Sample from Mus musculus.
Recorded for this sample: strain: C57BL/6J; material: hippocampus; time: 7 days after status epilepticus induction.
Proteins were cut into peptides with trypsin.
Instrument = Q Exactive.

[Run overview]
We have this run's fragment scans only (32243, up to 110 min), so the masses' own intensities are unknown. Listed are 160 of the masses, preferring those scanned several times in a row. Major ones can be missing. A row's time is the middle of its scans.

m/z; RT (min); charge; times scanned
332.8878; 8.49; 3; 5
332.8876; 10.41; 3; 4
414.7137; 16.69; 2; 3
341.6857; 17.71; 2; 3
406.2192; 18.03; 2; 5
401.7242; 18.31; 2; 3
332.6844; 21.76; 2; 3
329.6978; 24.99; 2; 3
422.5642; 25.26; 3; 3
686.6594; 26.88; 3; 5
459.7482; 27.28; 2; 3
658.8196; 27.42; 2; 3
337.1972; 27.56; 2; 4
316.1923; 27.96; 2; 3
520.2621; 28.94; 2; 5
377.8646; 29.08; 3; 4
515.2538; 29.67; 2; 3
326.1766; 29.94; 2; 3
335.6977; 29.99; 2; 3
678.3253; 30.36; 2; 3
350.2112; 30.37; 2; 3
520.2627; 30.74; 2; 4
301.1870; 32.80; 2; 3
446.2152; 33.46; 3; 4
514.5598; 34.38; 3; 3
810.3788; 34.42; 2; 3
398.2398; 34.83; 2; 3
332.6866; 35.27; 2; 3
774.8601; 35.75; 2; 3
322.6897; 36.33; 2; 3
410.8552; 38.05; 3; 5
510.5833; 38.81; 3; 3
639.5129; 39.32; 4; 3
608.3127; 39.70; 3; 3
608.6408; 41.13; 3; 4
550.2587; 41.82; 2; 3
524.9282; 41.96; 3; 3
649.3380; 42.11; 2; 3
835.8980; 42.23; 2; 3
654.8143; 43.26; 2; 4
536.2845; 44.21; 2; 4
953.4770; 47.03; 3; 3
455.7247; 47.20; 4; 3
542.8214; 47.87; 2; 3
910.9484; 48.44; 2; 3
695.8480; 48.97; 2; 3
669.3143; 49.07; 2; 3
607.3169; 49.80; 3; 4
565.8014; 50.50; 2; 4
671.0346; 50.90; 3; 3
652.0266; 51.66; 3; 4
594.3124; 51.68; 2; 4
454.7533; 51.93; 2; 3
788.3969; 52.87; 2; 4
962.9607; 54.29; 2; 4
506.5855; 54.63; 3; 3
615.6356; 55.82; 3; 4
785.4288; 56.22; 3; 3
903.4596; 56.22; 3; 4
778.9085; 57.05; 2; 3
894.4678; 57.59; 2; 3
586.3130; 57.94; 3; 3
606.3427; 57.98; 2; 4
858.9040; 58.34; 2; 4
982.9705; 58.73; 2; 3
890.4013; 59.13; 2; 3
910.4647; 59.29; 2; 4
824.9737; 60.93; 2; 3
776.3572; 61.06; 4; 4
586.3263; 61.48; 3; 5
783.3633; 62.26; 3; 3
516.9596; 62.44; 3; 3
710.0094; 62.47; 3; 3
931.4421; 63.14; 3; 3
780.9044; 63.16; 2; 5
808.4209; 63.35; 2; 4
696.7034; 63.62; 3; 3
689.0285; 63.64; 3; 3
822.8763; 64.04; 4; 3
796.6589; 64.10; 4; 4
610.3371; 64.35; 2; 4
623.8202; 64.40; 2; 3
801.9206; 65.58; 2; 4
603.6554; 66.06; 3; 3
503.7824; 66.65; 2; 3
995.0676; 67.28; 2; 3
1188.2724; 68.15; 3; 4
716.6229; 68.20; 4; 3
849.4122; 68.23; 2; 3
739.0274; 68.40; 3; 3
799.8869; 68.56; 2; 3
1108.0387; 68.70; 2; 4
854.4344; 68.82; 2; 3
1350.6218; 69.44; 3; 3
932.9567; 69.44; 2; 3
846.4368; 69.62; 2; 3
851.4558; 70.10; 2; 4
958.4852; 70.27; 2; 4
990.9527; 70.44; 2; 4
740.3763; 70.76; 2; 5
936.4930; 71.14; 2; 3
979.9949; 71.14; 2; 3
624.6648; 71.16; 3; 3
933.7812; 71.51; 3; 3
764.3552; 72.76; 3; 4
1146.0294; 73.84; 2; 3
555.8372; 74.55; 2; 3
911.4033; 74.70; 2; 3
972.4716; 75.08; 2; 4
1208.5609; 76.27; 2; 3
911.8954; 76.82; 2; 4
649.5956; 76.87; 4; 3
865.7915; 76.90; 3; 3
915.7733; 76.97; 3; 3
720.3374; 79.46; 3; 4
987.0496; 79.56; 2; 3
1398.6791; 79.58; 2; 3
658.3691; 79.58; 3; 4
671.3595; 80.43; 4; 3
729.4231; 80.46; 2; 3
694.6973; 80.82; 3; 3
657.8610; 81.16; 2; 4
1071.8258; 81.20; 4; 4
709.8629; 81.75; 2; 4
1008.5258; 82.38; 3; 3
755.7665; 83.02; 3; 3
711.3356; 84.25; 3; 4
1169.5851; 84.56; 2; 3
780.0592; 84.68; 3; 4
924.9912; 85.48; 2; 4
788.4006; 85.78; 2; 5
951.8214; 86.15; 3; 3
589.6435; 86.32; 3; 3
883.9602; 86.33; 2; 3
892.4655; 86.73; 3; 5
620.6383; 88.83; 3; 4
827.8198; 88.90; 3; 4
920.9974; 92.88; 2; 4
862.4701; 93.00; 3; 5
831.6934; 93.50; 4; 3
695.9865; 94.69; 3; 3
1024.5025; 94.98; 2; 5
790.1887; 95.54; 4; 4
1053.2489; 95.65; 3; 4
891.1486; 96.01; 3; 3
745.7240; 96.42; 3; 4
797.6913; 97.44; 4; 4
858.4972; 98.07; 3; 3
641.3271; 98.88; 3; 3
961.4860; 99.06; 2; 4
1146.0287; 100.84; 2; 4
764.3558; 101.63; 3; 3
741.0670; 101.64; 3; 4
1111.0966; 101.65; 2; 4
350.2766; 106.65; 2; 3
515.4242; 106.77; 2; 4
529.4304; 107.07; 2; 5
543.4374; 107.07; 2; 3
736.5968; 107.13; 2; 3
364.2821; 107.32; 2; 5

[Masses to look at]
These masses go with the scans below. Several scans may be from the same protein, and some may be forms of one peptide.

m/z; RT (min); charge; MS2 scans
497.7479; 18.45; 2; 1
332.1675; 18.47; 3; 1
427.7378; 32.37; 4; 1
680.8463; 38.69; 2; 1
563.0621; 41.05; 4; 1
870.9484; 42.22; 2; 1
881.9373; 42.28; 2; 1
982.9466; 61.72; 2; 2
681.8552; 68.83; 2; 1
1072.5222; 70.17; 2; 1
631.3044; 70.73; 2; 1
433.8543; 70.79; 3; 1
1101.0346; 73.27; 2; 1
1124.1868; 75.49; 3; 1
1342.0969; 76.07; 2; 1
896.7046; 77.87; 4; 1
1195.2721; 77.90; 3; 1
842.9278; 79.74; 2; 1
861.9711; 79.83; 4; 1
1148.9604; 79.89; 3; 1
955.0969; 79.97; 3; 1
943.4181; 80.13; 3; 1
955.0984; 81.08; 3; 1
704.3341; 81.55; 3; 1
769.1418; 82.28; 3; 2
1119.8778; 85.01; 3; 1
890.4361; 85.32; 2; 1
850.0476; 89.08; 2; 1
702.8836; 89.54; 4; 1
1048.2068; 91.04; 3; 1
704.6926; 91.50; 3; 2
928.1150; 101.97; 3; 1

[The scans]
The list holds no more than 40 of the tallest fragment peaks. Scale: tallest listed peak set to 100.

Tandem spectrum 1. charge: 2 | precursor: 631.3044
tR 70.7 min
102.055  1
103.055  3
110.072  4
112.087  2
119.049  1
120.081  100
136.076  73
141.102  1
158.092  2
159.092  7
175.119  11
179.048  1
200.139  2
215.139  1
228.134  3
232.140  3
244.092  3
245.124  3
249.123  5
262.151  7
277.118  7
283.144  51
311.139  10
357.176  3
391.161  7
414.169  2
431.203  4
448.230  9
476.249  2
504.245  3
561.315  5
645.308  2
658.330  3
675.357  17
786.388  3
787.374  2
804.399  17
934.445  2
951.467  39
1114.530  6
What each peak is:
* 175.119 = y1
* 262.151 = y2
* 448.230 = y3
* 561.315 = y4
* 675.357 = y5
* 804.399 = y6
* 951.467 = y7
* 1114.530 = y8
* 311.139 = b2
* 158.092 = y1-NH3
* 245.124 = y2-NH3
* 431.203 = y3-NH3
* 658.330 = y5-NH3
* 786.388 = y6-H2O
* 787.374 = y6-NH3
* 934.445 = y7-NH3
* 283.144 = a2
* 200.139 = int. NL-CO
* 228.134 = int. NL
* 244.092 = int. EN
* 249.123 = int. FE-CO
* 277.118 = int. FE
* 357.176 = int. ENL
* 391.161 = int. FEN
* 504.245 = int. FENL
* 102.055 = imm. E
* 112.087 = imm. R-NH3
* 120.081 = imm. F
* 136.076 = imm. Y
* 159.092 = imm. W
Best candidate: FYFENLWSR (confidence 99%)
Source protein: Calcium/calmodulin-dependent protein kinase type II subunit alpha (Camk2a, P11798)

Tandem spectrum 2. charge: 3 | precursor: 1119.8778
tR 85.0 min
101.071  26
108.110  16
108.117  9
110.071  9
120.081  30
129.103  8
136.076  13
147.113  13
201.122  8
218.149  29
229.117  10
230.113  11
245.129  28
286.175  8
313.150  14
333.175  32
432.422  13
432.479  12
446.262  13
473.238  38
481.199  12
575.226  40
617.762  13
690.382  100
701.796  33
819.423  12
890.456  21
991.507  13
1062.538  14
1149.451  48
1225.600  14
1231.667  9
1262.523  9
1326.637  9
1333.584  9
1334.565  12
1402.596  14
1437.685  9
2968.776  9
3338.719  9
What each peak is:
* 147.113 = y1
* 218.149 = y2
* 333.175 = y3
* 446.262 = y4
* 690.382 = y6
* 819.423 = y7
* 890.456 = y8
* 991.507 = y9
* 1062.538 = y10
* 1225.600 = y11
* 1326.637 = y12
* 229.117 = b2
* 481.199 = b4
* 1149.451 = b9
* 575.226 = b9²⁺
* 1262.523 = b10
* 1333.584 = b11
* 129.103 = y1-H2O
* 1437.685 = y13-NH3
* 1402.596 = b12-H2O
* 701.796 = b12-H2O²⁺
* 201.122 = a2
* 230.113 = int. TQ
* 245.129 = int. PF
* 286.175 = int. SVV
* 473.238 = int. PFID
* 101.071 = imm. Q
* 110.071 = imm. H
* 120.081 = imm. F
* 136.076 = imm. Y
Best candidate: VEN[Deamidated]HYDFQDIASVVALTQTYATAEPFIDAK (confidence 95%)
Source protein: Synapsin-2 (Syn2, Q64332)

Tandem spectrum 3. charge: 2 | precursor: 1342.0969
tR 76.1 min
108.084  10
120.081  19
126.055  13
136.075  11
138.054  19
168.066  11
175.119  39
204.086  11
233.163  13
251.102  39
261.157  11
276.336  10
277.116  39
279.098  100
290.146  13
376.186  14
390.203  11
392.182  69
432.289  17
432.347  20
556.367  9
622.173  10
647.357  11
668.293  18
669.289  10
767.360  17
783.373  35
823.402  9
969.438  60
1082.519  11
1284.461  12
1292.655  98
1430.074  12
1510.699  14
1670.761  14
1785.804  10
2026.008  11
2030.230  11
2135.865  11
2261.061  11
What each peak is:
* 175.119 = y1
* 290.146 = y2
* 783.373 = y6
* 969.438 = y8
* 1082.519 = y9
* 1292.655 = y11
* 1670.761 = y14
* 1785.804 = y15
* 279.098 = b2
* 392.182 = b3
* 668.293 = b5
* 767.360 = b6
* 251.102 = a2
* 277.116 = int. FE
* 376.186 = int. FEV
* 390.203 = int. IFE
* 120.081 = imm. F
* 136.075 = imm. Y
Best candidate: DYIFEVMDC[Carbamidomethyl]SMPLIGEHQVEDR (confidence 99%)
Source protein: Synapsin-2 (Syn2, Q64332)

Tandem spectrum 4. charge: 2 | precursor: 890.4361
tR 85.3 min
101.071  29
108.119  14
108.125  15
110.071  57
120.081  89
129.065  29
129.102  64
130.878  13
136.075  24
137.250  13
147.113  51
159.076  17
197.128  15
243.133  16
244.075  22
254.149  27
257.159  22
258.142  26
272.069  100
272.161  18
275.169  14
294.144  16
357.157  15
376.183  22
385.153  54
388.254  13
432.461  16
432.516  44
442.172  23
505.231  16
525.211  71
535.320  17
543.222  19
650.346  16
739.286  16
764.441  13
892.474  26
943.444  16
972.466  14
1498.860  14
What each peak is:
* 147.113 = y1
* 275.169 = y2
* 388.254 = y3
* 535.320 = y4
* 650.346 = y5
* 892.474 = y7
* 272.069 = b2
* 385.153 = b3
* 442.172 = b4
* 543.222 = b5
* 129.102 = y1-H2O
* 257.159 = y2-H2O
* 258.142 = y2-NH3
* 525.211 = b5-H2O
* 244.075 = a2
* 357.157 = a3
* 159.076 = int. GT
* 243.133 = int. IE
* 254.149 = int. IGT-H2O
* 272.161 = int. IGT
* 376.183 = int. IDF
* 505.231 = int. EIDF
* 101.071 = imm. Q
* 120.081 = imm. F
Best candidate: [Gln->pyro-Glu]-QC[Carbamidomethyl]IGTMTIEIDFLQK (confidence 99%)
Source protein: Vesicle-fusing ATPase (Nsf, P46460)

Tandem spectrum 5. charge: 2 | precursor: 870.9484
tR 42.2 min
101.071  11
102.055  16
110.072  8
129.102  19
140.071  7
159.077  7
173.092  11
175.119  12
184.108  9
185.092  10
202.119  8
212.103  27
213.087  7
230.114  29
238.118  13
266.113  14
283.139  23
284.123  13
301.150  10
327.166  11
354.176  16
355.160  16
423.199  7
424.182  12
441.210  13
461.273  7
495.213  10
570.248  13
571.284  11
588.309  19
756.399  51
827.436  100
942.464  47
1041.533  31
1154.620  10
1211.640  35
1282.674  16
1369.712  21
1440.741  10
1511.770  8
What each peak is:
* 175.119 = y1
* 588.309 = y6
* 756.399 = y8
* 827.436 = y9
* 942.464 = y10
* 1041.533 = y11
* 1154.620 = y12
* 1211.640 = y13
* 1282.674 = y14
* 1369.712 = y15
* 1440.741 = y16
* 1511.770 = y17
* 230.114 = b2
* 301.150 = b3
* 571.284 = y6-NH3
* 212.103 = b2-H2O
* 213.087 = b2-NH3
* 283.139 = b3-H2O
* 284.123 = b3-NH3
* 354.176 = b4-H2O
* 355.160 = b4-NH3
* 441.210 = b5-H2O
* 570.248 = b7-NH3
* 101.071 = a1
* 202.119 = a2
* 159.077 = int. AS
* 173.092 = int. TA
* 185.092 = int. PS
* 327.166 = int. APSA
Best candidate: QTAASAGLVDAPAPSAASR (confidence 99%)
Source protein: Synapsin-2 (Syn2, Q64332)

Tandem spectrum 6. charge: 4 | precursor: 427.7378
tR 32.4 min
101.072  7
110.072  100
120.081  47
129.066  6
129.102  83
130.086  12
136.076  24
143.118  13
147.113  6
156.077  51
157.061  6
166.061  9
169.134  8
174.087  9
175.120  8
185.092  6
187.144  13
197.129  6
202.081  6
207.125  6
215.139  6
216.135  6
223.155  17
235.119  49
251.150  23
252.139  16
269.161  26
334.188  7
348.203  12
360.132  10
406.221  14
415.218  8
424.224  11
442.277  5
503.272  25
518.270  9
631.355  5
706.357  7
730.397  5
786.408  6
What each peak is:
* 156.077 = y1
* 269.161 = y2
* 406.221 = y3
* 136.076 = y3³⁺
* 503.272 = y4
* 252.139 = y4²⁺
* 730.397 = y6
* 202.081 = b2
* 251.150 = y2-H2O
* 424.224 = b8-H2O²⁺
* 174.087 = a2
* 169.134 = int. PV-CO
* 187.144 = int. TI-CO
* 197.129 = int. PV
* 207.125 = int. PH-CO
* 215.139 = int. TI
* 216.135 = int. SK
* 235.119 = int. PH
* 334.188 = int. PVH
* 348.203 = int. PHI
* 110.072 = imm. H
Best candidate: NSKPVHTTILNPHIH (confidence 90%)
Source protein: Calcium/calmodulin-dependent protein kinase type II subunit alpha (Camk2a, P11798)

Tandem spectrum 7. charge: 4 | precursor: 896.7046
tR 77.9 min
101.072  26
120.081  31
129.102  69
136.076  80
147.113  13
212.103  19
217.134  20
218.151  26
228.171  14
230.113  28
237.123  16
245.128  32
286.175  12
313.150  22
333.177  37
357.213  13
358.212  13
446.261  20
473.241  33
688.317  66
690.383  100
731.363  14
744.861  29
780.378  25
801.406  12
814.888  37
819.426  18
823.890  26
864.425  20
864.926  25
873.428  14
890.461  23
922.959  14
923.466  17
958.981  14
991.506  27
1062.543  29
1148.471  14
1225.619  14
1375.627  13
Compared with scan 2, this peptide measures about 226.18 Da heavier. Recurring here: scan 2's y3, y4, y6, y7, y8, y9, y10 and y11. Moved by the same mass, divided by the ion's charge: that scan's b9 to 1375.627 (b11 here), b9²⁺ to 688.317 (b11²⁺ here).
What each peak is:
* 147.113 = y1
* 218.151 = y2
* 333.177 = y3
* 446.261 = y4
* 690.383 = y6
* 819.426 = y7
* 890.461 = y8
* 991.506 = y9
* 1062.543 = y10
* 1225.619 = y11
* 228.171 = b2
* 1375.627 = b11
* 688.317 = b11²⁺
* 744.861 = b12²⁺
* 780.378 = b13²⁺
* 823.890 = b14²⁺
* 873.428 = b15²⁺
* 922.959 = b16²⁺
* 129.102 = y1-H2O
* 801.406 = y7-H2O
* 814.888 = b14-H2O²⁺
* 864.425 = b15-H2O²⁺
* 212.103 = int. TQ-H2O
* 217.134 = int. PF-CO
* 230.113 = int. TQ
* 245.128 = int. PF
* 286.175 = int. SVV
* 357.213 = int. KVE
* 358.212 = int. PFI
* 473.241 = int. PFID
* 101.072 = imm. Q
* 120.081 = imm. F
* 136.076 = imm. Y
* 864.926 = b15-H2O²⁺+i
* 923.466 = b16²⁺+i
Best candidate: VKVENHYDFQDIASVVALTQTYATAEPFIDAK (confidence 99%)
Source protein: Synapsin-2 (Syn2, Q64332)

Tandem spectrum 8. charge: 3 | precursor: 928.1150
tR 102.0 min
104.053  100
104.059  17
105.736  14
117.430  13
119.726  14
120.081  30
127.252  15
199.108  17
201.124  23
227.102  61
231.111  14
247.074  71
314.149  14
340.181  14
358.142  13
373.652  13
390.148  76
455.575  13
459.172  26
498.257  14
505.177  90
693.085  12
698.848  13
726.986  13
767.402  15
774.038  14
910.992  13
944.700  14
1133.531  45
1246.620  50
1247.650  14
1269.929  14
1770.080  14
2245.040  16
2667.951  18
What each peak is:
* 1133.531 = y9
* 1246.620 = y10
* 390.148 = b3
* 505.177 = b4
* 231.111 = a2
* 199.108 = int. PE-CO
* 201.124 = int. SL
* 227.102 = int. PE
* 247.074 = int. MD
* 358.142 = int. PEM
* 104.053 = imm. M
* 120.081 = imm. F
Best candidate: [Gln->pyro-Glu]-QFMDIFSLPEMTLLSC[Carbamidomethyl]VNEHFLK (confidence 60%)
Source protein: 5'-nucleotidase domain-containing protein 3 (Nt5dc3, Q3UHB1), if the peptide is right

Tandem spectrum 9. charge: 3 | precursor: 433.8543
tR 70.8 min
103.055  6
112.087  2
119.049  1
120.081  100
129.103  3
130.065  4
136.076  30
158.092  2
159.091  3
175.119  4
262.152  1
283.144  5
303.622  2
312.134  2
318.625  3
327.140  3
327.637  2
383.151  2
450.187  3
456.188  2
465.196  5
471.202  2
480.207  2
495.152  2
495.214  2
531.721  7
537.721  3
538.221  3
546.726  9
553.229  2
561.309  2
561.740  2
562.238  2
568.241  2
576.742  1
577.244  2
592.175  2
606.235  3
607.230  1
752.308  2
What each peak is:
* 175.119 = y1
* 262.152 = y2
* 561.309 = y4
* 495.214 = y7²⁺
* 576.742 = y8²⁺
* 158.092 = y1-NH3
* 283.144 = a2
* 592.175 = int. YFE[Cation:Ca]N
* 112.087 = imm. R-NH3
* 120.081 = imm. F
* 136.076 = imm. Y
* 159.091 = imm. W
* 577.244 = y8²⁺+i
Best candidate: FYFENLWSR with a calcium ion in place of two protons (+37.947 Da) (unlocalised) (confidence 40%)
Source protein: Calcium/calmodulin-dependent protein kinase type II subunit alpha (Camk2a, P11798), if the peptide is right

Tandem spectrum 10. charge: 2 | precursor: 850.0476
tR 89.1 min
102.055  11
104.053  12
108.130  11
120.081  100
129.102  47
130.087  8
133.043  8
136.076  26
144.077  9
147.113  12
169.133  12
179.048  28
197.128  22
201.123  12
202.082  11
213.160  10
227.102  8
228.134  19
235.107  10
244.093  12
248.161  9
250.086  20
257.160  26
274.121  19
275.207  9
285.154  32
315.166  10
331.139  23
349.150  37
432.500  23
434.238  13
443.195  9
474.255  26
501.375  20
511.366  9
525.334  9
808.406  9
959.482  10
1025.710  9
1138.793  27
What each peak is:
* 147.113 = y1
* 275.207 = y2
* 501.375 = y4
* 1025.710 = y9
* 1138.793 = y10
* 235.107 = b2
* 349.150 = b3
* 129.102 = y1-H2O
* 130.087 = y1-NH3
* 331.139 = b3-H2O
* 315.166 = int. SNL
* 120.081 = imm. F
Best candidate: FSNLVLQALLVLLKK (confidence 99%)
Source protein: Vesicle-fusing ATPase (Nsf, P46460)

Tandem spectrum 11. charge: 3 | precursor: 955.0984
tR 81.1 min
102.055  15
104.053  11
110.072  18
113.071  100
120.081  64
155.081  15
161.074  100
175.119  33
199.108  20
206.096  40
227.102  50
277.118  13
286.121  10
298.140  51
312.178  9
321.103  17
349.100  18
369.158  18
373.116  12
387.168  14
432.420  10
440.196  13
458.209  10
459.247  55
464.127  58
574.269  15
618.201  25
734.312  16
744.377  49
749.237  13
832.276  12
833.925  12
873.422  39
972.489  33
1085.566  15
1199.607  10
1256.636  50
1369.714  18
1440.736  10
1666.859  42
What each peak is:
* 175.119 = y1
* 312.178 = y2
* 459.247 = y3
* 574.269 = y4
* 744.377 = y6
* 873.422 = y7
* 972.489 = y8
* 1085.566 = y9
* 1199.607 = y10
* 1256.636 = y11
* 1369.714 = y12
* 1666.859 = y15
* 833.925 = y15²⁺
* 349.100 = b2
* 464.127 = b3
* 618.201 = b5
* 749.237 = b6
* 832.276 = b7-H2O
* 161.074 = a1
* 321.103 = a2
* 155.081 = int. PG
* 199.108 = int. EP-CO
* 227.102 = int. EP
* 277.118 = int. FE
* 286.121 = int. PGM
* 298.140 = int. PEA
* 373.116 = int. C[Carbamidomethyl]DP
* 387.168 = int. PGMT
* 458.209 = int. PGMTA
* 102.055 = imm. E
* 104.053 = imm. M
* 110.072 = imm. H
* 120.081 = imm. F
Best candidate: [Carbamidomethyl]-MC[Carbamidomethyl]DPGMTAFEPEALGNLVEGLDFHR (confidence 90%)
Source protein: Calcium/calmodulin-dependent protein kinase type II subunit alpha (Camk2a, P11798)

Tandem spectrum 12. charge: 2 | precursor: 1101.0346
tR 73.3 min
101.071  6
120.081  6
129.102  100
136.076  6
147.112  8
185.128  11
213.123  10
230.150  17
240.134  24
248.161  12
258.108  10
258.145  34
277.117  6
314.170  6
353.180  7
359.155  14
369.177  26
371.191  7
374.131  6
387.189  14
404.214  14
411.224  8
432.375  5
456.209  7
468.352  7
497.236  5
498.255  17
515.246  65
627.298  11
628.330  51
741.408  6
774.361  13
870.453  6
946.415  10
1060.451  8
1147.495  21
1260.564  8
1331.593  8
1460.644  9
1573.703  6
What each peak is:
* 147.112 = y1
* 248.161 = y2
* 411.224 = y3
* 498.255 = y4
* 627.298 = y5
* 774.361 = y6
* 946.415 = y8
* 1060.451 = y9
* 1147.495 = y10
* 1260.564 = y11
* 1331.593 = y12
* 1460.644 = y13
* 258.145 = b2
* 387.189 = b3
* 515.246 = b4
* 628.330 = b5
* 741.408 = b6
* 870.453 = b7
* 240.134 = b2-H2O
* 369.177 = b3-H2O
* 497.236 = b4-H2O
* 129.102 = a1
* 230.150 = a2
* 185.128 = int. AI
* 258.108 = int. EQ
* 277.117 = int. FE
* 314.170 = int. IEA
* 353.180 = int. EQL-H2O
* 359.155 = int. TEQ
* 371.191 = int. EQL
* 374.131 = int. SNGD
* 101.071 = imm. Q
* 120.081 = imm. F
* 136.076 = imm. Y
Best candidate: [Carbamidomethyl]-VTEQLIEAISNGDFESYTK (confidence 75%)
Source protein: Calcium/calmodulin-dependent protein kinase type II subunit alpha (Camk2a, P11798), if the peptide is right

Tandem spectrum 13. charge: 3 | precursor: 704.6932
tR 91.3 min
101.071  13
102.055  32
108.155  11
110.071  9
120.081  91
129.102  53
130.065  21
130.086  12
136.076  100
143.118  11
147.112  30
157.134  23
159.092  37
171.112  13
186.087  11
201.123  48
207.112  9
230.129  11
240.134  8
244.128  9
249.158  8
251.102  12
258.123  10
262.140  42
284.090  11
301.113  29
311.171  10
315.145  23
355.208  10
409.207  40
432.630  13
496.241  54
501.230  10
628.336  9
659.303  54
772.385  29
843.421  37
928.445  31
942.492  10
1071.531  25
What each peak is:
* 147.112 = y1
* 262.140 = y2
* 409.207 = y3
* 496.241 = y4
* 659.303 = y5
* 772.385 = y6
* 843.421 = y7
* 942.492 = y8
* 1071.531 = y9
* 258.123 = b2
* 315.145 = b3
* 628.336 = b6
* 928.445 = b9
* 129.102 = y1-H2O
* 130.086 = y1-NH3
* 244.128 = y2-H2O
* 230.129 = a2
* 143.118 = int. GL-CO
* 171.112 = int. GL
* 186.087 = int. GQ
* 201.123 = int. LS
* 251.102 = int. YS
* 301.113 = int. GQD
* 101.071 = imm. Q
* 102.055 = imm. E
* 120.081 = imm. F
* 136.076 = imm. Y
* 159.092 = imm. W
Best candidate: WAGLSIGQDIEVALYSFDK (confidence 99%)
Source protein: Vesicle-fusing ATPase (Nsf, P46460)

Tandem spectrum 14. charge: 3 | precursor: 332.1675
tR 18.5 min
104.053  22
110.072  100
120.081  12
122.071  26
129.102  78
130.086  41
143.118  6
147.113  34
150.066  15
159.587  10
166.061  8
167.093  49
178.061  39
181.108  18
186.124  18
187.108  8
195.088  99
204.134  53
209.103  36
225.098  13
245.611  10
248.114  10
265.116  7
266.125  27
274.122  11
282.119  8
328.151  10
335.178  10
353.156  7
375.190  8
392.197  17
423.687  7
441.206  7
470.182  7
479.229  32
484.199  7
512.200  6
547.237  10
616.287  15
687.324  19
What each peak is:
* 147.113 = y1
* 204.134 = y2
* 335.178 = y3
* 392.197 = y4
* 479.229 = y5
* 616.287 = y6
* 687.324 = y7
* 441.206 = y9²⁺
* 129.102 = y1-H2O
* 130.086 = y1-NH3
* 186.124 = y2-H2O
* 187.108 = y2-NH3
* 143.118 = a2
* 266.125 = int. GHA
* 282.119 = int. HSG
* 353.156 = int. AHSG
* 104.053 = imm. M
* 110.072 = imm. H
Best candidate: IGHAHSGMGK (confidence 99%)
Source protein: Synapsin-2 (Syn2, Q64332)

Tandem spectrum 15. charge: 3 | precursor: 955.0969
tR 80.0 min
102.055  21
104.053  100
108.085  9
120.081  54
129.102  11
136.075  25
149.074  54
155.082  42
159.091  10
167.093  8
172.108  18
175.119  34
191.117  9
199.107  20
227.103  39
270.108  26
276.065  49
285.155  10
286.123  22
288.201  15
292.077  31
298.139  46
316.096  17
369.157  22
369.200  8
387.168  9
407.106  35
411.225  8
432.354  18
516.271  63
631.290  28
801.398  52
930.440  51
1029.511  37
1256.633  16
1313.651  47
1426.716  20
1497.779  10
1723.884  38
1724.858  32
What each peak is:
* 175.119 = y1
* 369.200 = y2
* 516.271 = y3
* 631.290 = y4
* 801.398 = y6
* 930.440 = y7
* 1029.511 = y8
* 1256.633 = y10
* 1313.651 = y11
* 1426.716 = y12
* 1497.779 = y13
* 1723.884 = y15
* 292.077 = b2
* 407.106 = b3
* 155.082 = int. PG
* 199.107 = int. EP-CO
* 227.103 = int. EP
* 270.108 = int. DPG
* 276.065 = int. C[Carbamidomethyl]D
* 285.155 = int. LGN
* 286.123 = int. PGM
* 298.139 = int. PEA
* 387.168 = int. PGMT
* 411.225 = int. PEAL
* 102.055 = imm. E
* 104.053 = imm. M
* 120.081 = imm. F
Best candidate: MC[Carbamidomethyl]DPGMTAFEPEALGNLVEGLDFH[Carbamidomethyl]R (confidence 90%)
Source protein: Calcium/calmodulin-dependent protein kinase type II subunit alpha (Camk2a, P11798)

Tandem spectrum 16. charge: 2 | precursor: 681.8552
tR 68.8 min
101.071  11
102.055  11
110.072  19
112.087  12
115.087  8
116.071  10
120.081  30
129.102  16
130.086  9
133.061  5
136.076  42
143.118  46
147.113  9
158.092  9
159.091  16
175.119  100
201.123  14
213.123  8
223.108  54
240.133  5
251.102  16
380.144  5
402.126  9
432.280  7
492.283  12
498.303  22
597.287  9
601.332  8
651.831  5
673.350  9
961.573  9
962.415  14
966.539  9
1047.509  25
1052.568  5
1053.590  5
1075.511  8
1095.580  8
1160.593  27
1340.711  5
What each peak is:
* 175.119 = y1
* 961.573 = y8
* 251.102 = b2
* 402.126 = b3
* 962.415 = b8
* 1075.511 = b9
* 158.092 = y1-NH3
* 498.303 = y4-NH3
* 1095.580 = y9-NH3
* 223.108 = a2
* 1047.509 = a9
* 673.350 = parent-NH3²⁺
* 112.087 = imm. R-NH3
* 136.076 = imm. Y
Best candidate: SYEAYVLNIIR + a sodium ion in place of a proton (+21.982 Da) (site open) (confidence 90%)
Source protein: Sodium/potassium-transporting ATPase subunit beta-1 (Atp1b1, P14094)

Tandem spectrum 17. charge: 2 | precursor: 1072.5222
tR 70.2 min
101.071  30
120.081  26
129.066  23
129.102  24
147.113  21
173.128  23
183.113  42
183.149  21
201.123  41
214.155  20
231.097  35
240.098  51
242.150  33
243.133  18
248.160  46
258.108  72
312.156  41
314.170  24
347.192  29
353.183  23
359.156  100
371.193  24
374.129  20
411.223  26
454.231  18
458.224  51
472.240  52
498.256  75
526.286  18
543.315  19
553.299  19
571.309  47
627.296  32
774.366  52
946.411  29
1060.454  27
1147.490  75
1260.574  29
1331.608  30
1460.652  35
What each peak is:
* 147.113 = y1
* 248.160 = y2
* 411.223 = y3
* 498.256 = y4
* 627.296 = y5
* 774.366 = y6
* 946.411 = y8
* 1060.454 = y9
* 1147.490 = y10
* 1260.574 = y11
* 1331.608 = y12
* 1460.652 = y13
* 201.123 = b2
* 458.224 = b4
* 571.309 = b5
* 129.102 = y1-H2O
* 183.113 = b2-H2O
* 312.156 = b3-H2O
* 553.299 = b5-H2O
* 173.128 = a2
* 543.315 = a5
* 214.155 = int. QL-CO
* 231.097 = int. TE
* 240.098 = int. EQ-H2O
* 242.150 = int. QL
* 243.133 = int. IE
* 258.108 = int. EQ
* 314.170 = int. IEA
* 353.183 = int. EQL-H2O
* 359.156 = int. TEQ
* 371.193 = int. EQL
* 374.129 = int. SNGD
* 472.240 = int. TEQL
* 101.071 = imm. Q
* 120.081 = imm. F
Best candidate: VTEQLIEAISNGDFESYTK (confidence 99%)
Source protein: Calcium/calmodulin-dependent protein kinase type II subunit alpha (Camk2a, P11798)

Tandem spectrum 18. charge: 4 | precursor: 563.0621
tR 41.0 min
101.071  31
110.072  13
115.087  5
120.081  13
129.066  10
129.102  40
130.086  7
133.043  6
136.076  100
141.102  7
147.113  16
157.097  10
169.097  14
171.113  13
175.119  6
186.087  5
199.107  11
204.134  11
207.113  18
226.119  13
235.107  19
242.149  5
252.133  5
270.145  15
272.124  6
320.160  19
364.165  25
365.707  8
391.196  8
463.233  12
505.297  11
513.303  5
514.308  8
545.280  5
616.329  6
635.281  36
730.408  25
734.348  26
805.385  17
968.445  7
What each peak is:
* 147.113 = y1
* 505.297 = y5
* 730.408 = y7
* 365.707 = y7²⁺
* 199.107 = b2
* 270.145 = b3
* 129.102 = y1-H2O
* 130.086 = y1-NH3
* 616.329 = y6-NH3
* 252.133 = b3-H2O
* 171.113 = a2
* 242.149 = a3
* 101.071 = imm. Q
Best candidate: TPALSPQRPLTTQQPQSGTLK (confidence 90%)
Source protein: Synapsin-2 (Syn2, Q64332)

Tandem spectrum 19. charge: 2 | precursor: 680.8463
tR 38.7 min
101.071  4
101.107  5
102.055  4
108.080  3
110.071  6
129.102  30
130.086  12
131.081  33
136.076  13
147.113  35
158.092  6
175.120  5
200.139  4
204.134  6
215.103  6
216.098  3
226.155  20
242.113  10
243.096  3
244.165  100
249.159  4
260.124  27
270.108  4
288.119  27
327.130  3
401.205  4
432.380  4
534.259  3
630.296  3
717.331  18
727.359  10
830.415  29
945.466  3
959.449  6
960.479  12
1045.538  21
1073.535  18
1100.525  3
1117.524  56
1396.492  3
What each peak is:
* 147.113 = y1
* 244.165 = y2
* 960.479 = y8
* 288.119 = b2
* 401.205 = b3
* 1117.524 = b9
* 129.102 = y1-H2O
* 130.086 = y1-NH3
* 226.155 = y2-H2O
* 270.108 = b2-H2O
* 131.081 = a1
* 260.124 = a2
* 327.130 = int. PND
* 101.107 = imm. K
* 102.055 = imm. E
Best candidate: [Carbamidomethyl]-TEISFRPNDPK (confidence 40%)
Source protein: Sodium/potassium-transporting ATPase subunit beta-1 (Atp1b1, P14094), if the peptide is right

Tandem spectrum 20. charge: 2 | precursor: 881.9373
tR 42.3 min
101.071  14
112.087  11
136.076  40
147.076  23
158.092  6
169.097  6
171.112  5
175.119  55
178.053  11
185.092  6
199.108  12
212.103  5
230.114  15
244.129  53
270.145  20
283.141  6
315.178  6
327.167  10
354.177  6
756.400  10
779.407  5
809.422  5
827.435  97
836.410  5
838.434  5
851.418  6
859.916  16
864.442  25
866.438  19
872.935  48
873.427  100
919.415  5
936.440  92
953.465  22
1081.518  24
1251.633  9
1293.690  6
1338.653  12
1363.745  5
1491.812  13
What each peak is: none made
Best candidate: not identified

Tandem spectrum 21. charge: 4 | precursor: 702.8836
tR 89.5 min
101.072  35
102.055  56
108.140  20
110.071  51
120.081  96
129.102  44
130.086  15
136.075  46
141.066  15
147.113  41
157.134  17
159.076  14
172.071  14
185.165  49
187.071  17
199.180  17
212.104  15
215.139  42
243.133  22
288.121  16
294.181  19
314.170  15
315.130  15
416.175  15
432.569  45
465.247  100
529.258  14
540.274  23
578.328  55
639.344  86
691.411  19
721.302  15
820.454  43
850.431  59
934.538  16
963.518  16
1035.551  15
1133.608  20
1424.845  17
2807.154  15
What each peak is:
* 147.113 = y1
* 294.181 = y2
* 465.247 = y4
* 578.328 = y5
* 691.411 = y6
* 820.454 = y7
* 1133.608 = y10
* 540.274 = b5
* 639.344 = b6
* 850.431 = b8
* 963.518 = b9
* 129.102 = y1-H2O
* 130.086 = y1-NH3
* 141.066 = int. TG-H2O
* 159.076 = int. TG
* 172.071 = int. GN
* 187.071 = int. GE
* 212.104 = int. PN
* 215.139 = int. TI
* 243.133 = int. LE
* 288.121 = int. TGE
* 314.170 = int. LEA
* 315.130 = int. GEQ
* 416.175 = int. TGEQ
* 101.072 = imm. Q
* 102.055 = imm. E
* 110.071 = imm. H
* 120.081 = imm. F
Best candidate: STTIHVPNIATGEQLLEALELLGNFK (confidence 90%)
Source protein: Vesicle-fusing ATPase (Nsf, P46460)

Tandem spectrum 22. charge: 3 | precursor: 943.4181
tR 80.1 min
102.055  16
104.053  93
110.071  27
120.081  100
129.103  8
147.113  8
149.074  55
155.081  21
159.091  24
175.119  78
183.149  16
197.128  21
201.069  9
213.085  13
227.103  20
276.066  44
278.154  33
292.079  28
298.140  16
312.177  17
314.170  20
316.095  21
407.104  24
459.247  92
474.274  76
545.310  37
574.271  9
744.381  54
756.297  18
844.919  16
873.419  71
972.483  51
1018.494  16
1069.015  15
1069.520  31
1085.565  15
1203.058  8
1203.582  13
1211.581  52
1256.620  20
Against scan 15, the neutral mass is about 35.04 Da lighter. Shared peaks include scan 15's b2, b3 and y1.
What each peak is:
* 175.119 = y1
* 312.177 = y2
* 459.247 = y3
* 574.271 = y4
* 744.381 = y6
* 873.419 = y7
* 972.483 = y8
* 1085.565 = y9
* 1256.620 = y11
* 844.919 = y15²⁺
* 1018.494 = y18²⁺
* 1069.015 = y19²⁺
* 1211.581 = y22²⁺
* 292.079 = b2
* 407.104 = b3
* 1203.058 = y22-NH3²⁺
* 155.081 = int. PG
* 213.085 = int. DP
* 227.103 = int. EP
* 276.066 = int. C[Carbamidomethyl]D
* 102.055 = imm. E
* 104.053 = imm. M
* 110.071 = imm. H
* 120.081 = imm. F
* 1069.520 = y19²⁺+i
Best candidate: MC[Carbamidomethyl]DPGMTAFEPEALGNLVEGLDFHR with a sodium ion in place of a proton (+21.982 Da); the site is not settled (confidence 90%)
Source protein: Calcium/calmodulin-dependent protein kinase type II subunit alpha (Camk2a, P11798)

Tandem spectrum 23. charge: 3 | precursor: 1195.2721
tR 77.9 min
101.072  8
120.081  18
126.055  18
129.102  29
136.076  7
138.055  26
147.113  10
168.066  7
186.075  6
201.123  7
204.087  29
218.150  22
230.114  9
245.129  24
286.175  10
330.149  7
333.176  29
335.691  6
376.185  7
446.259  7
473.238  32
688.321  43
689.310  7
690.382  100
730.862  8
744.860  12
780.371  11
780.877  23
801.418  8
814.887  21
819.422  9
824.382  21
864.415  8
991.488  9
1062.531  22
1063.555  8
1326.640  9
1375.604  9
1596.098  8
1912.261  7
The same neutral mass as scan 7, in a different charge state and at about the same time. Shared peaks include scan 7's b13²⁺, y1, y2, y3, y4, y6, y7 and y10.
What each peak is:
* 147.113 = y1
* 218.150 = y2
* 333.176 = y3
* 446.259 = y4
* 690.382 = y6
* 819.422 = y7
* 1062.531 = y10
* 1326.640 = y12
* 1375.604 = b11
* 688.321 = b11²⁺
* 744.860 = b12²⁺
* 780.371 = b13²⁺
* 129.102 = y1-H2O
* 201.123 = y2-NH3
* 801.418 = y7-H2O
* 814.887 = b14-H2O²⁺
* 864.415 = b15-H2O²⁺
* 230.114 = int. TQ
* 245.129 = int. PF
* 286.175 = int. SVV
* 376.185 = int. FID
* 473.238 = int. PFID
* 101.072 = imm. Q
* 120.081 = imm. F
* 136.076 = imm. Y
Best candidate: VKVENHYDFQDIASVVALTQTYATAEPFIDAK (confidence 90%)
Source protein: Synapsin-2 (Syn2, Q64332)

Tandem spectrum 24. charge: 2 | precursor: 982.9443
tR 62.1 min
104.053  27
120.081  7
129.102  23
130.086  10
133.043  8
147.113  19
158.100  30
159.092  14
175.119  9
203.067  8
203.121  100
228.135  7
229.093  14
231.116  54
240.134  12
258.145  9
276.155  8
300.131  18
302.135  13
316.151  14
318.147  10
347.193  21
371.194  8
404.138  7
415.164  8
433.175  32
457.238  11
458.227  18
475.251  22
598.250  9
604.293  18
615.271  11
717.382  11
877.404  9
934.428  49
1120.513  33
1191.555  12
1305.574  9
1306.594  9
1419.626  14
What each peak is:
* 147.113 = y1
* 276.155 = y2
* 347.193 = y3
* 475.251 = y4
* 604.293 = y5
* 717.382 = y6
* 877.404 = y7
* 934.428 = y8
* 1120.513 = y9
* 1191.555 = y10
* 1305.574 = y11
* 1419.626 = y12
* 231.116 = b2
* 318.147 = b3
* 433.175 = b4
* 129.102 = y1-H2O
* 130.086 = y1-NH3
* 258.145 = y2-H2O
* 457.238 = y4-H2O
* 458.227 = y4-NH3
* 415.164 = b4-H2O
* 203.121 = a2
* 203.067 = int. SD
* 228.135 = int. IN
* 229.093 = int. NN
* 300.131 = int. NNA
* 302.135 = int. VSD
* 316.151 = int. SDI
* 371.194 = int. LEQ
* 404.138 = int. WGC[Carbamidomethyl]
* 104.053 = imm. M
* 133.043 = imm. C(cam)
* 159.092 = imm. W
Best candidate: MVSDINNAWGC[Carbamidomethyl]LEQAEK (confidence 99%)
Source protein: Alpha-actinin-1 (Actn1, Q7TPR4)

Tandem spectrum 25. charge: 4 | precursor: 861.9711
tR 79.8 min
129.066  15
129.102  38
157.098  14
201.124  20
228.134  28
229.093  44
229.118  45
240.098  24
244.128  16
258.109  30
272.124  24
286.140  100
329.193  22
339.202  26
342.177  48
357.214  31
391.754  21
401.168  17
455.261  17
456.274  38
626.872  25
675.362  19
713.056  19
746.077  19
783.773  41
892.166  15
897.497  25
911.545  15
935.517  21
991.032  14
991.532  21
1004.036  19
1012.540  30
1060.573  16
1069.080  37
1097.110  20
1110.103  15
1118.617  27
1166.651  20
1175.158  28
What each peak is:
* 329.193 = y3
* 391.754 = y7²⁺
* 911.545 = y8
* 456.274 = y8²⁺
* 626.872 = y11²⁺
* 1012.540 = y18²⁺
* 675.362 = y18³⁺
* 1069.080 = y19²⁺
* 713.056 = y19³⁺
* 1118.617 = y20²⁺
* 746.077 = y20³⁺
* 1175.158 = y21²⁺
* 783.773 = y21³⁺
* 897.497 = y24³⁺
* 229.118 = b2
* 286.140 = b3
* 991.032 = b18²⁺
* 1060.573 = y19-NH3²⁺
* 1110.103 = y20-NH3²⁺
* 1166.651 = y21-NH3²⁺
* 201.124 = a2
* 129.102 = int. GV-CO
* 157.098 = int. GV
* 228.134 = int. LN
* 229.093 = int. NN
* 240.098 = int. EQ-H2O
* 258.109 = int. EQ
* 272.124 = int. DGV
* 342.177 = int. LNN
* 401.168 = int. DGVE
* 455.261 = int. LNNI
* 991.532 = b18²⁺+i
Best candidate: IDGVEQLNNILVIGMTNRPDLIDEALLRPGR (confidence 90%)
Source protein: Vesicle-fusing ATPase (Nsf, P46460)

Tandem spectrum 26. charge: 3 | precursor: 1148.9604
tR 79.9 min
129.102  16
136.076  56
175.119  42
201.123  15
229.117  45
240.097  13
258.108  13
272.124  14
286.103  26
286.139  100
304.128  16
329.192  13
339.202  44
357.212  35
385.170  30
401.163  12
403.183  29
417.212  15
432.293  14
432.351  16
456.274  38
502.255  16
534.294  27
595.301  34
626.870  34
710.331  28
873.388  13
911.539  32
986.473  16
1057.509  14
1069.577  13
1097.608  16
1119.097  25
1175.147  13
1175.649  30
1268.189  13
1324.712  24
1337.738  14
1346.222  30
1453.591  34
The same neutral mass as scan 25, in a different charge state and at about the same time. The peaks in common include scan 25's b2, b3, y3, y8, y8²⁺, y11²⁺ and y21²⁺.
What each peak is:
* 175.119 = y1
* 329.192 = y3
* 911.539 = y8
* 456.274 = y8²⁺
* 626.870 = y11²⁺
* 1175.147 = y21²⁺
* 229.117 = b2
* 286.139 = b3
* 201.123 = a2
* 272.124 = int. DGV
* 401.163 = int. DGVE
* 1175.649 = y21²⁺+i
Best candidate: IDGVEQLNNILVIGMTNRPDLIDEALLRPGR (confidence 60%)
Source protein: Vesicle-fusing ATPase (Nsf, P46460), if the peptide is right

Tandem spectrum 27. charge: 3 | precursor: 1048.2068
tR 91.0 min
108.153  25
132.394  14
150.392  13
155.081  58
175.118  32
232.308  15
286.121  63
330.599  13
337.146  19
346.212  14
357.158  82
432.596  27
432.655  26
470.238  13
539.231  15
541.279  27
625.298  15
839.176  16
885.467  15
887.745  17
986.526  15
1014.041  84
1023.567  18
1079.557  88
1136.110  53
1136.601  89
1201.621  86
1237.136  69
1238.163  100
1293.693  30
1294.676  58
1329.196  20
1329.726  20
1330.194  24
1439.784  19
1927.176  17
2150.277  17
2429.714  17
What each peak is:
* 175.118 = y1
* 885.467 = y16²⁺
* 1014.041 = y19²⁺
* 1079.557 = y20²⁺
* 1136.110 = y21²⁺
* 1201.621 = y22²⁺
* 1237.136 = y23²⁺
* 1293.693 = y24²⁺
* 1329.196 = y25²⁺
* 337.146 = b4-H2O
* 539.231 = b6-H2O
* 286.121 = int. PGM
* 357.158 = int. PVC[Carbamidomethyl]
* 470.238 = int. PGMAL
* 541.279 = int. PGMALA
Best candidate: EAPGMALAMLMGSLNVTPLGMLSRPVC[Carbamidomethyl]GIR (confidence 90%)
Source protein: Gephyrin (Gphn, Q8BUV3)

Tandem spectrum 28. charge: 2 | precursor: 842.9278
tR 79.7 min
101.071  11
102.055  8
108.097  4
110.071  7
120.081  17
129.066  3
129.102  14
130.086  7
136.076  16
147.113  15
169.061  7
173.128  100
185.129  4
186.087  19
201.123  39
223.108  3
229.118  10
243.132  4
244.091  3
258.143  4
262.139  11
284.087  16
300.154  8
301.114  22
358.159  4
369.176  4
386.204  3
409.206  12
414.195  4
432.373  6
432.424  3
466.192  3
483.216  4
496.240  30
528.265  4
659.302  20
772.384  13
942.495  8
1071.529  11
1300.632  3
Relative to scan 13, this peptide measures about 427.22 Da lighter. Recurring here: scan 13's y1, y2, y3, y4, y5, y6, y8 and y9. Moved by the same mass: scan 13's b6 to 201.123 (b2 here).
What each peak is:
* 147.113 = y1
* 262.139 = y2
* 409.206 = y3
* 496.240 = y4
* 659.302 = y5
* 772.384 = y6
* 942.495 = y8
* 1071.529 = y9
* 201.123 = b2
* 258.143 = b3
* 386.204 = b4
* 129.102 = y1-H2O
* 130.086 = y1-NH3
* 369.176 = b4-NH3
* 483.216 = b5-H2O
* 173.128 = a2
* 185.129 = int. AL
* 186.087 = int. GQ
* 229.118 = int. DI
* 243.132 = int. IE
* 244.091 = int. QD
* 300.154 = int. EVA
* 301.114 = int. GQD
* 358.159 = int. DIE
* 414.195 = int. IGQD
* 101.071 = imm. Q
* 102.055 = imm. E
* 120.081 = imm. F
* 136.076 = imm. Y
Best candidate: SIGQDIEVALYSFDK (confidence 99%)
Source protein: Vesicle-fusing ATPase (Nsf, P46460)

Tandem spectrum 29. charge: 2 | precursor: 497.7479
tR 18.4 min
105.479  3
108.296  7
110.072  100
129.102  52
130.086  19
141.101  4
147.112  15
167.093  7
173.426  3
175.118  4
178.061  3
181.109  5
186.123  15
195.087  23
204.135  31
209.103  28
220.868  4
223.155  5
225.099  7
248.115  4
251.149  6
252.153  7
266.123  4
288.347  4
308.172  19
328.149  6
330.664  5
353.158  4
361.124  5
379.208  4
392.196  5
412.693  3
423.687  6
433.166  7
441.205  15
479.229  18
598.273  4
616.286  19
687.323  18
The same neutral mass as scan 14, in a different charge state and at about the same time. Shared peaks include that scan's y1, y2, y4, y5, y6, y7 and y9²⁺.
What each peak is:
* 147.112 = y1
* 204.135 = y2
* 392.196 = y4
* 479.229 = y5
* 616.286 = y6
* 687.323 = y7
* 412.693 = y8²⁺
* 441.205 = y9²⁺
* 308.172 = b3
* 379.208 = b4
* 330.664 = b7²⁺
* 129.102 = y1-H2O
* 130.086 = y1-NH3
* 186.123 = y2-H2O
* 598.273 = y6-H2O
* 167.093 = int. GH-CO
* 181.109 = int. HA-CO
* 195.087 = int. GH
* 209.103 = int. HA
* 225.099 = int. HS
* 266.123 = int. GHA
* 353.158 = int. AHSG
* 110.072 = imm. H
Best candidate: IGHAHSGMGK (confidence 99%)
Source protein: Synapsin-2 (Syn2, Q64332)

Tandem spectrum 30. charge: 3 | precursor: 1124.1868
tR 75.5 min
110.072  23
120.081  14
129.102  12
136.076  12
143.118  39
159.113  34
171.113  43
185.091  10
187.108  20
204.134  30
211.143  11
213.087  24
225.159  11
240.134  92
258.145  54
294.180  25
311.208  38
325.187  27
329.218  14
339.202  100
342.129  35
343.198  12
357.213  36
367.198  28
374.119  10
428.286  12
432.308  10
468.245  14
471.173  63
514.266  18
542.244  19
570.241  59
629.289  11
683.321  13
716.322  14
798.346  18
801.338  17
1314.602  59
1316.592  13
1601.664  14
What each peak is:
* 204.134 = y2
* 367.198 = y3
* 514.266 = y4
* 629.289 = y5
* 716.322 = y6
* 1314.602 = y11
* 171.113 = b2
* 258.145 = b3
* 357.213 = b4
* 129.102 = y1-H2O
* 187.108 = y2-NH3
* 240.134 = b3-H2O
* 339.202 = b4-H2O
* 143.118 = a2
* 329.218 = a4
* 185.091 = int. PD-CO
* 211.143 = int. PL
* 213.087 = int. PD
* 342.129 = int. PDE
* 374.119 = int. DEE
* 468.245 = int. PLEQ
* 471.173 = int. PDEE
* 570.241 = int. PDEEV
* 683.321 = int. PDEEVI
* 110.072 = imm. H
* 120.081 = imm. F
* 136.076 = imm. Y
Best candidate: GLSVVPDEEVIDMYEGSHVPLEQMSDFYGK (confidence 90%)
Source protein: 5'-nucleotidase domain-containing protein 3 (Nt5dc3, Q3UHB1)

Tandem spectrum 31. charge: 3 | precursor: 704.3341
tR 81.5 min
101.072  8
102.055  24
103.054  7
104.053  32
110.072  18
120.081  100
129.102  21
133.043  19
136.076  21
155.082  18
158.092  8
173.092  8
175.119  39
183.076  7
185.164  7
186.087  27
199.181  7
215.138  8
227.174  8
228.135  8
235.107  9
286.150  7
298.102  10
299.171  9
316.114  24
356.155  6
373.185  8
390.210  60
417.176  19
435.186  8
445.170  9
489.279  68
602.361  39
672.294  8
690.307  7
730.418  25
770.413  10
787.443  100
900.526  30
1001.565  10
What each peak is:
* 175.119 = y1
* 390.210 = y3
* 489.279 = y4
* 602.361 = y5
* 730.418 = y6
* 787.443 = y7
* 900.526 = y8
* 1001.565 = y9
* 316.114 = b3
* 690.307 = b7
* 158.092 = y1-NH3
* 286.150 = y2-NH3
* 373.185 = y3-NH3
* 770.413 = y7-NH3
* 183.076 = b2-H2O
* 298.102 = b3-H2O
* 445.170 = b4-H2O
* 672.294 = b7-H2O
* 102.055 = a1
* 173.092 = a2
* 186.087 = int. GQ
* 215.138 = int. TL
* 228.135 = int. LGG
* 299.171 = int. LGQ
* 101.072 = imm. Q
* 104.053 = imm. M
* 120.081 = imm. F
* 133.043 = imm. C(cam)
Best candidate: EADFLGGMEC[Carbamidomethyl]TLGQIVSQR (confidence 99%)
Source protein: Copine-4 (Cpne4, Q8BLR2)

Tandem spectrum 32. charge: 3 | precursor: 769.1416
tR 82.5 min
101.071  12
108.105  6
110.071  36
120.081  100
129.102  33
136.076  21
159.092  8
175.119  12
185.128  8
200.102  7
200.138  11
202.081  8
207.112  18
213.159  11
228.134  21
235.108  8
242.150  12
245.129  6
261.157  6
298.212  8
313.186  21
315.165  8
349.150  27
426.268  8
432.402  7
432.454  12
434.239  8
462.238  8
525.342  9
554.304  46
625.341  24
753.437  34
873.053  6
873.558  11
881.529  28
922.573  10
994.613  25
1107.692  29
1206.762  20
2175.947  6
Against scan 10, this peptide measures about 606.32 Da heavier. Shared peaks include that scan's b2 and b3. Shifted by that mass: scan 10's y1 to 753.437 (y7 here), y2 to 881.529 (y8 here), y4 to 1107.692 (y10 here).
What each peak is:
* 175.119 = y1
* 554.304 = y5
* 625.341 = y6
* 753.437 = y7
* 881.529 = y8
* 994.613 = y9
* 1107.692 = y10
* 1206.762 = y11
* 873.053 = y16²⁺
* 235.108 = b2
* 349.150 = b3
* 462.238 = b4
* 207.112 = a2
* 434.239 = a4
* 185.128 = int. AL
* 200.102 = int. QA
* 200.138 = int. KA
* 202.081 = int. SN
* 213.159 = int. LV
* 228.134 = int. NL
* 242.150 = int. LQ
* 298.212 = int. ALL
* 313.186 = int. LQA
* 315.165 = int. SNL
* 426.268 = int. LQAL
* 101.071 = imm. Q
* 120.081 = imm. F
* 873.558 = y16²⁺+i
Best candidate: FSNLVLQALLVLLKKAPPQGR (confidence 99%)
Source protein: Vesicle-fusing ATPase (Nsf, P46460)

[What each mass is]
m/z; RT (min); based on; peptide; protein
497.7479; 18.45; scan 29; IGHAHSGMGK; Syn2
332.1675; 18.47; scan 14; IGHAHSGMGK; Syn2
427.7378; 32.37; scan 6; NSKPVHTTILNPHIH; Camk2a
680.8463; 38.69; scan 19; [Carbamidomethyl]-TEISFRPNDPK (only a guess); Atp1b1, if the peptide is right
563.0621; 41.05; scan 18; TPALSPQRPLTTQQPQSGTLK; Syn2
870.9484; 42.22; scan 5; QTAASAGLVDAPAPSAASR; Syn2
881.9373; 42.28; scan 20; unknown; -
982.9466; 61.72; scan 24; MVSDINNAWGC[Carbamidomethyl]LEQAEK; Actn1
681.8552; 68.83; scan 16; SYEAYVLNIIR and a sodium ion in place of a proton (+21.982 Da), position not fixed by the fragments; Atp1b1
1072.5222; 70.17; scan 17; VTEQLIEAISNGDFESYTK; Camk2a
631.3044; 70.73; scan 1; FYFENLWSR; Camk2a
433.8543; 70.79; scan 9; FYFENLWSR with a calcium ion in place of two protons (+37.947 Da); the site is not settled (only a guess); Camk2a, if the peptide is right
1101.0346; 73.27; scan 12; [Carbamidomethyl]-VTEQLIEAISNGDFESYTK (uncertain); Camk2a, if the peptide is right
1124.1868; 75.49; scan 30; GLSVVPDEEVIDMYEGSHVPLEQMSDFYGK; Nt5dc3
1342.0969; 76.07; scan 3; DYIFEVMDC[Carbamidomethyl]SMPLIGEHQVEDR; Syn2
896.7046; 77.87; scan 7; VKVENHYDFQDIASVVALTQTYATAEPFIDAK; Syn2
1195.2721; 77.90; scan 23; VKVENHYDFQDIASVVALTQTYATAEPFIDAK; Syn2
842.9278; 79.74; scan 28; SIGQDIEVALYSFDK; Nsf
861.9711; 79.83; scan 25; IDGVEQLNNILVIGMTNRPDLIDEALLRPGR; Nsf
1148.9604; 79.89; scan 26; IDGVEQLNNILVIGMTNRPDLIDEALLRPGR (uncertain); Nsf, if the peptide is right
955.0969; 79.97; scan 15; MC[Carbamidomethyl]DPGMTAFEPEALGNLVEGLDFH[Carbamidomethyl]R; Camk2a
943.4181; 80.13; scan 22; MC[Carbamidomethyl]DPGMTAFEPEALGNLVEGLDFHR + a sodium ion in place of a proton (+21.982 Da) (site open); Camk2a
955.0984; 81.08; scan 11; [Carbamidomethyl]-MC[Carbamidomethyl]DPGMTAFEPEALGNLVEGLDFHR; Camk2a
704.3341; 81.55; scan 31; EADFLGGMEC[Carbamidomethyl]TLGQIVSQR; Cpne4
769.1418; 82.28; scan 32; FSNLVLQALLVLLKKAPPQGR; Nsf
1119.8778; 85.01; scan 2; VEN[Deamidated]HYDFQDIASVVALTQTYATAEPFIDAK; Syn2
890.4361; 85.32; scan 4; [Gln->pyro-Glu]-QC[Carbamidomethyl]IGTMTIEIDFLQK; Nsf
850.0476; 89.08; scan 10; FSNLVLQALLVLLKK; Nsf
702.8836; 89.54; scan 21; STTIHVPNIATGEQLLEALELLGNFK; Nsf
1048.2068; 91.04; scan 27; EAPGMALAMLMGSLNVTPLGMLSRPVC[Carbamidomethyl]GIR; Gphn
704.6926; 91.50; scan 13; WAGLSIGQDIEVALYSFDK; Nsf
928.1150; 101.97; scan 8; [Gln->pyro-Glu]-QFMDIFSLPEMTLLSC[Carbamidomethyl]VNEHFLK (uncertain); Nt5dc3, if the peptide is right

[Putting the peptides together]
- Scans 1, 6, 11, 15, 17 and 22: 4 peptides of Calcium/calmodulin-dependent protein kinase type II subunit alpha (Camk2a, P11798). These scans cover residues 353-420 of its 478 residues. Scans 9 and 12 may belong here too.
- Scans 2, 3, 5, 7, 14, 18, 23 and 29: 6 peptides of Synapsin-2 (Syn2, Q64332). These scans cover residues 94-112, 271-312, 383-404 and 422-442 of its 586 residues.
- Scans 4, 10, 13, 21, 25, 28 and 32: 7 peptides of Vesicle-fusing ATPase (Nsf, P46460). These scans cover residues 69-87, 90-104, 358-388, 618-638 and 662-687 of its 744 residues. Scan 26 may belong here too.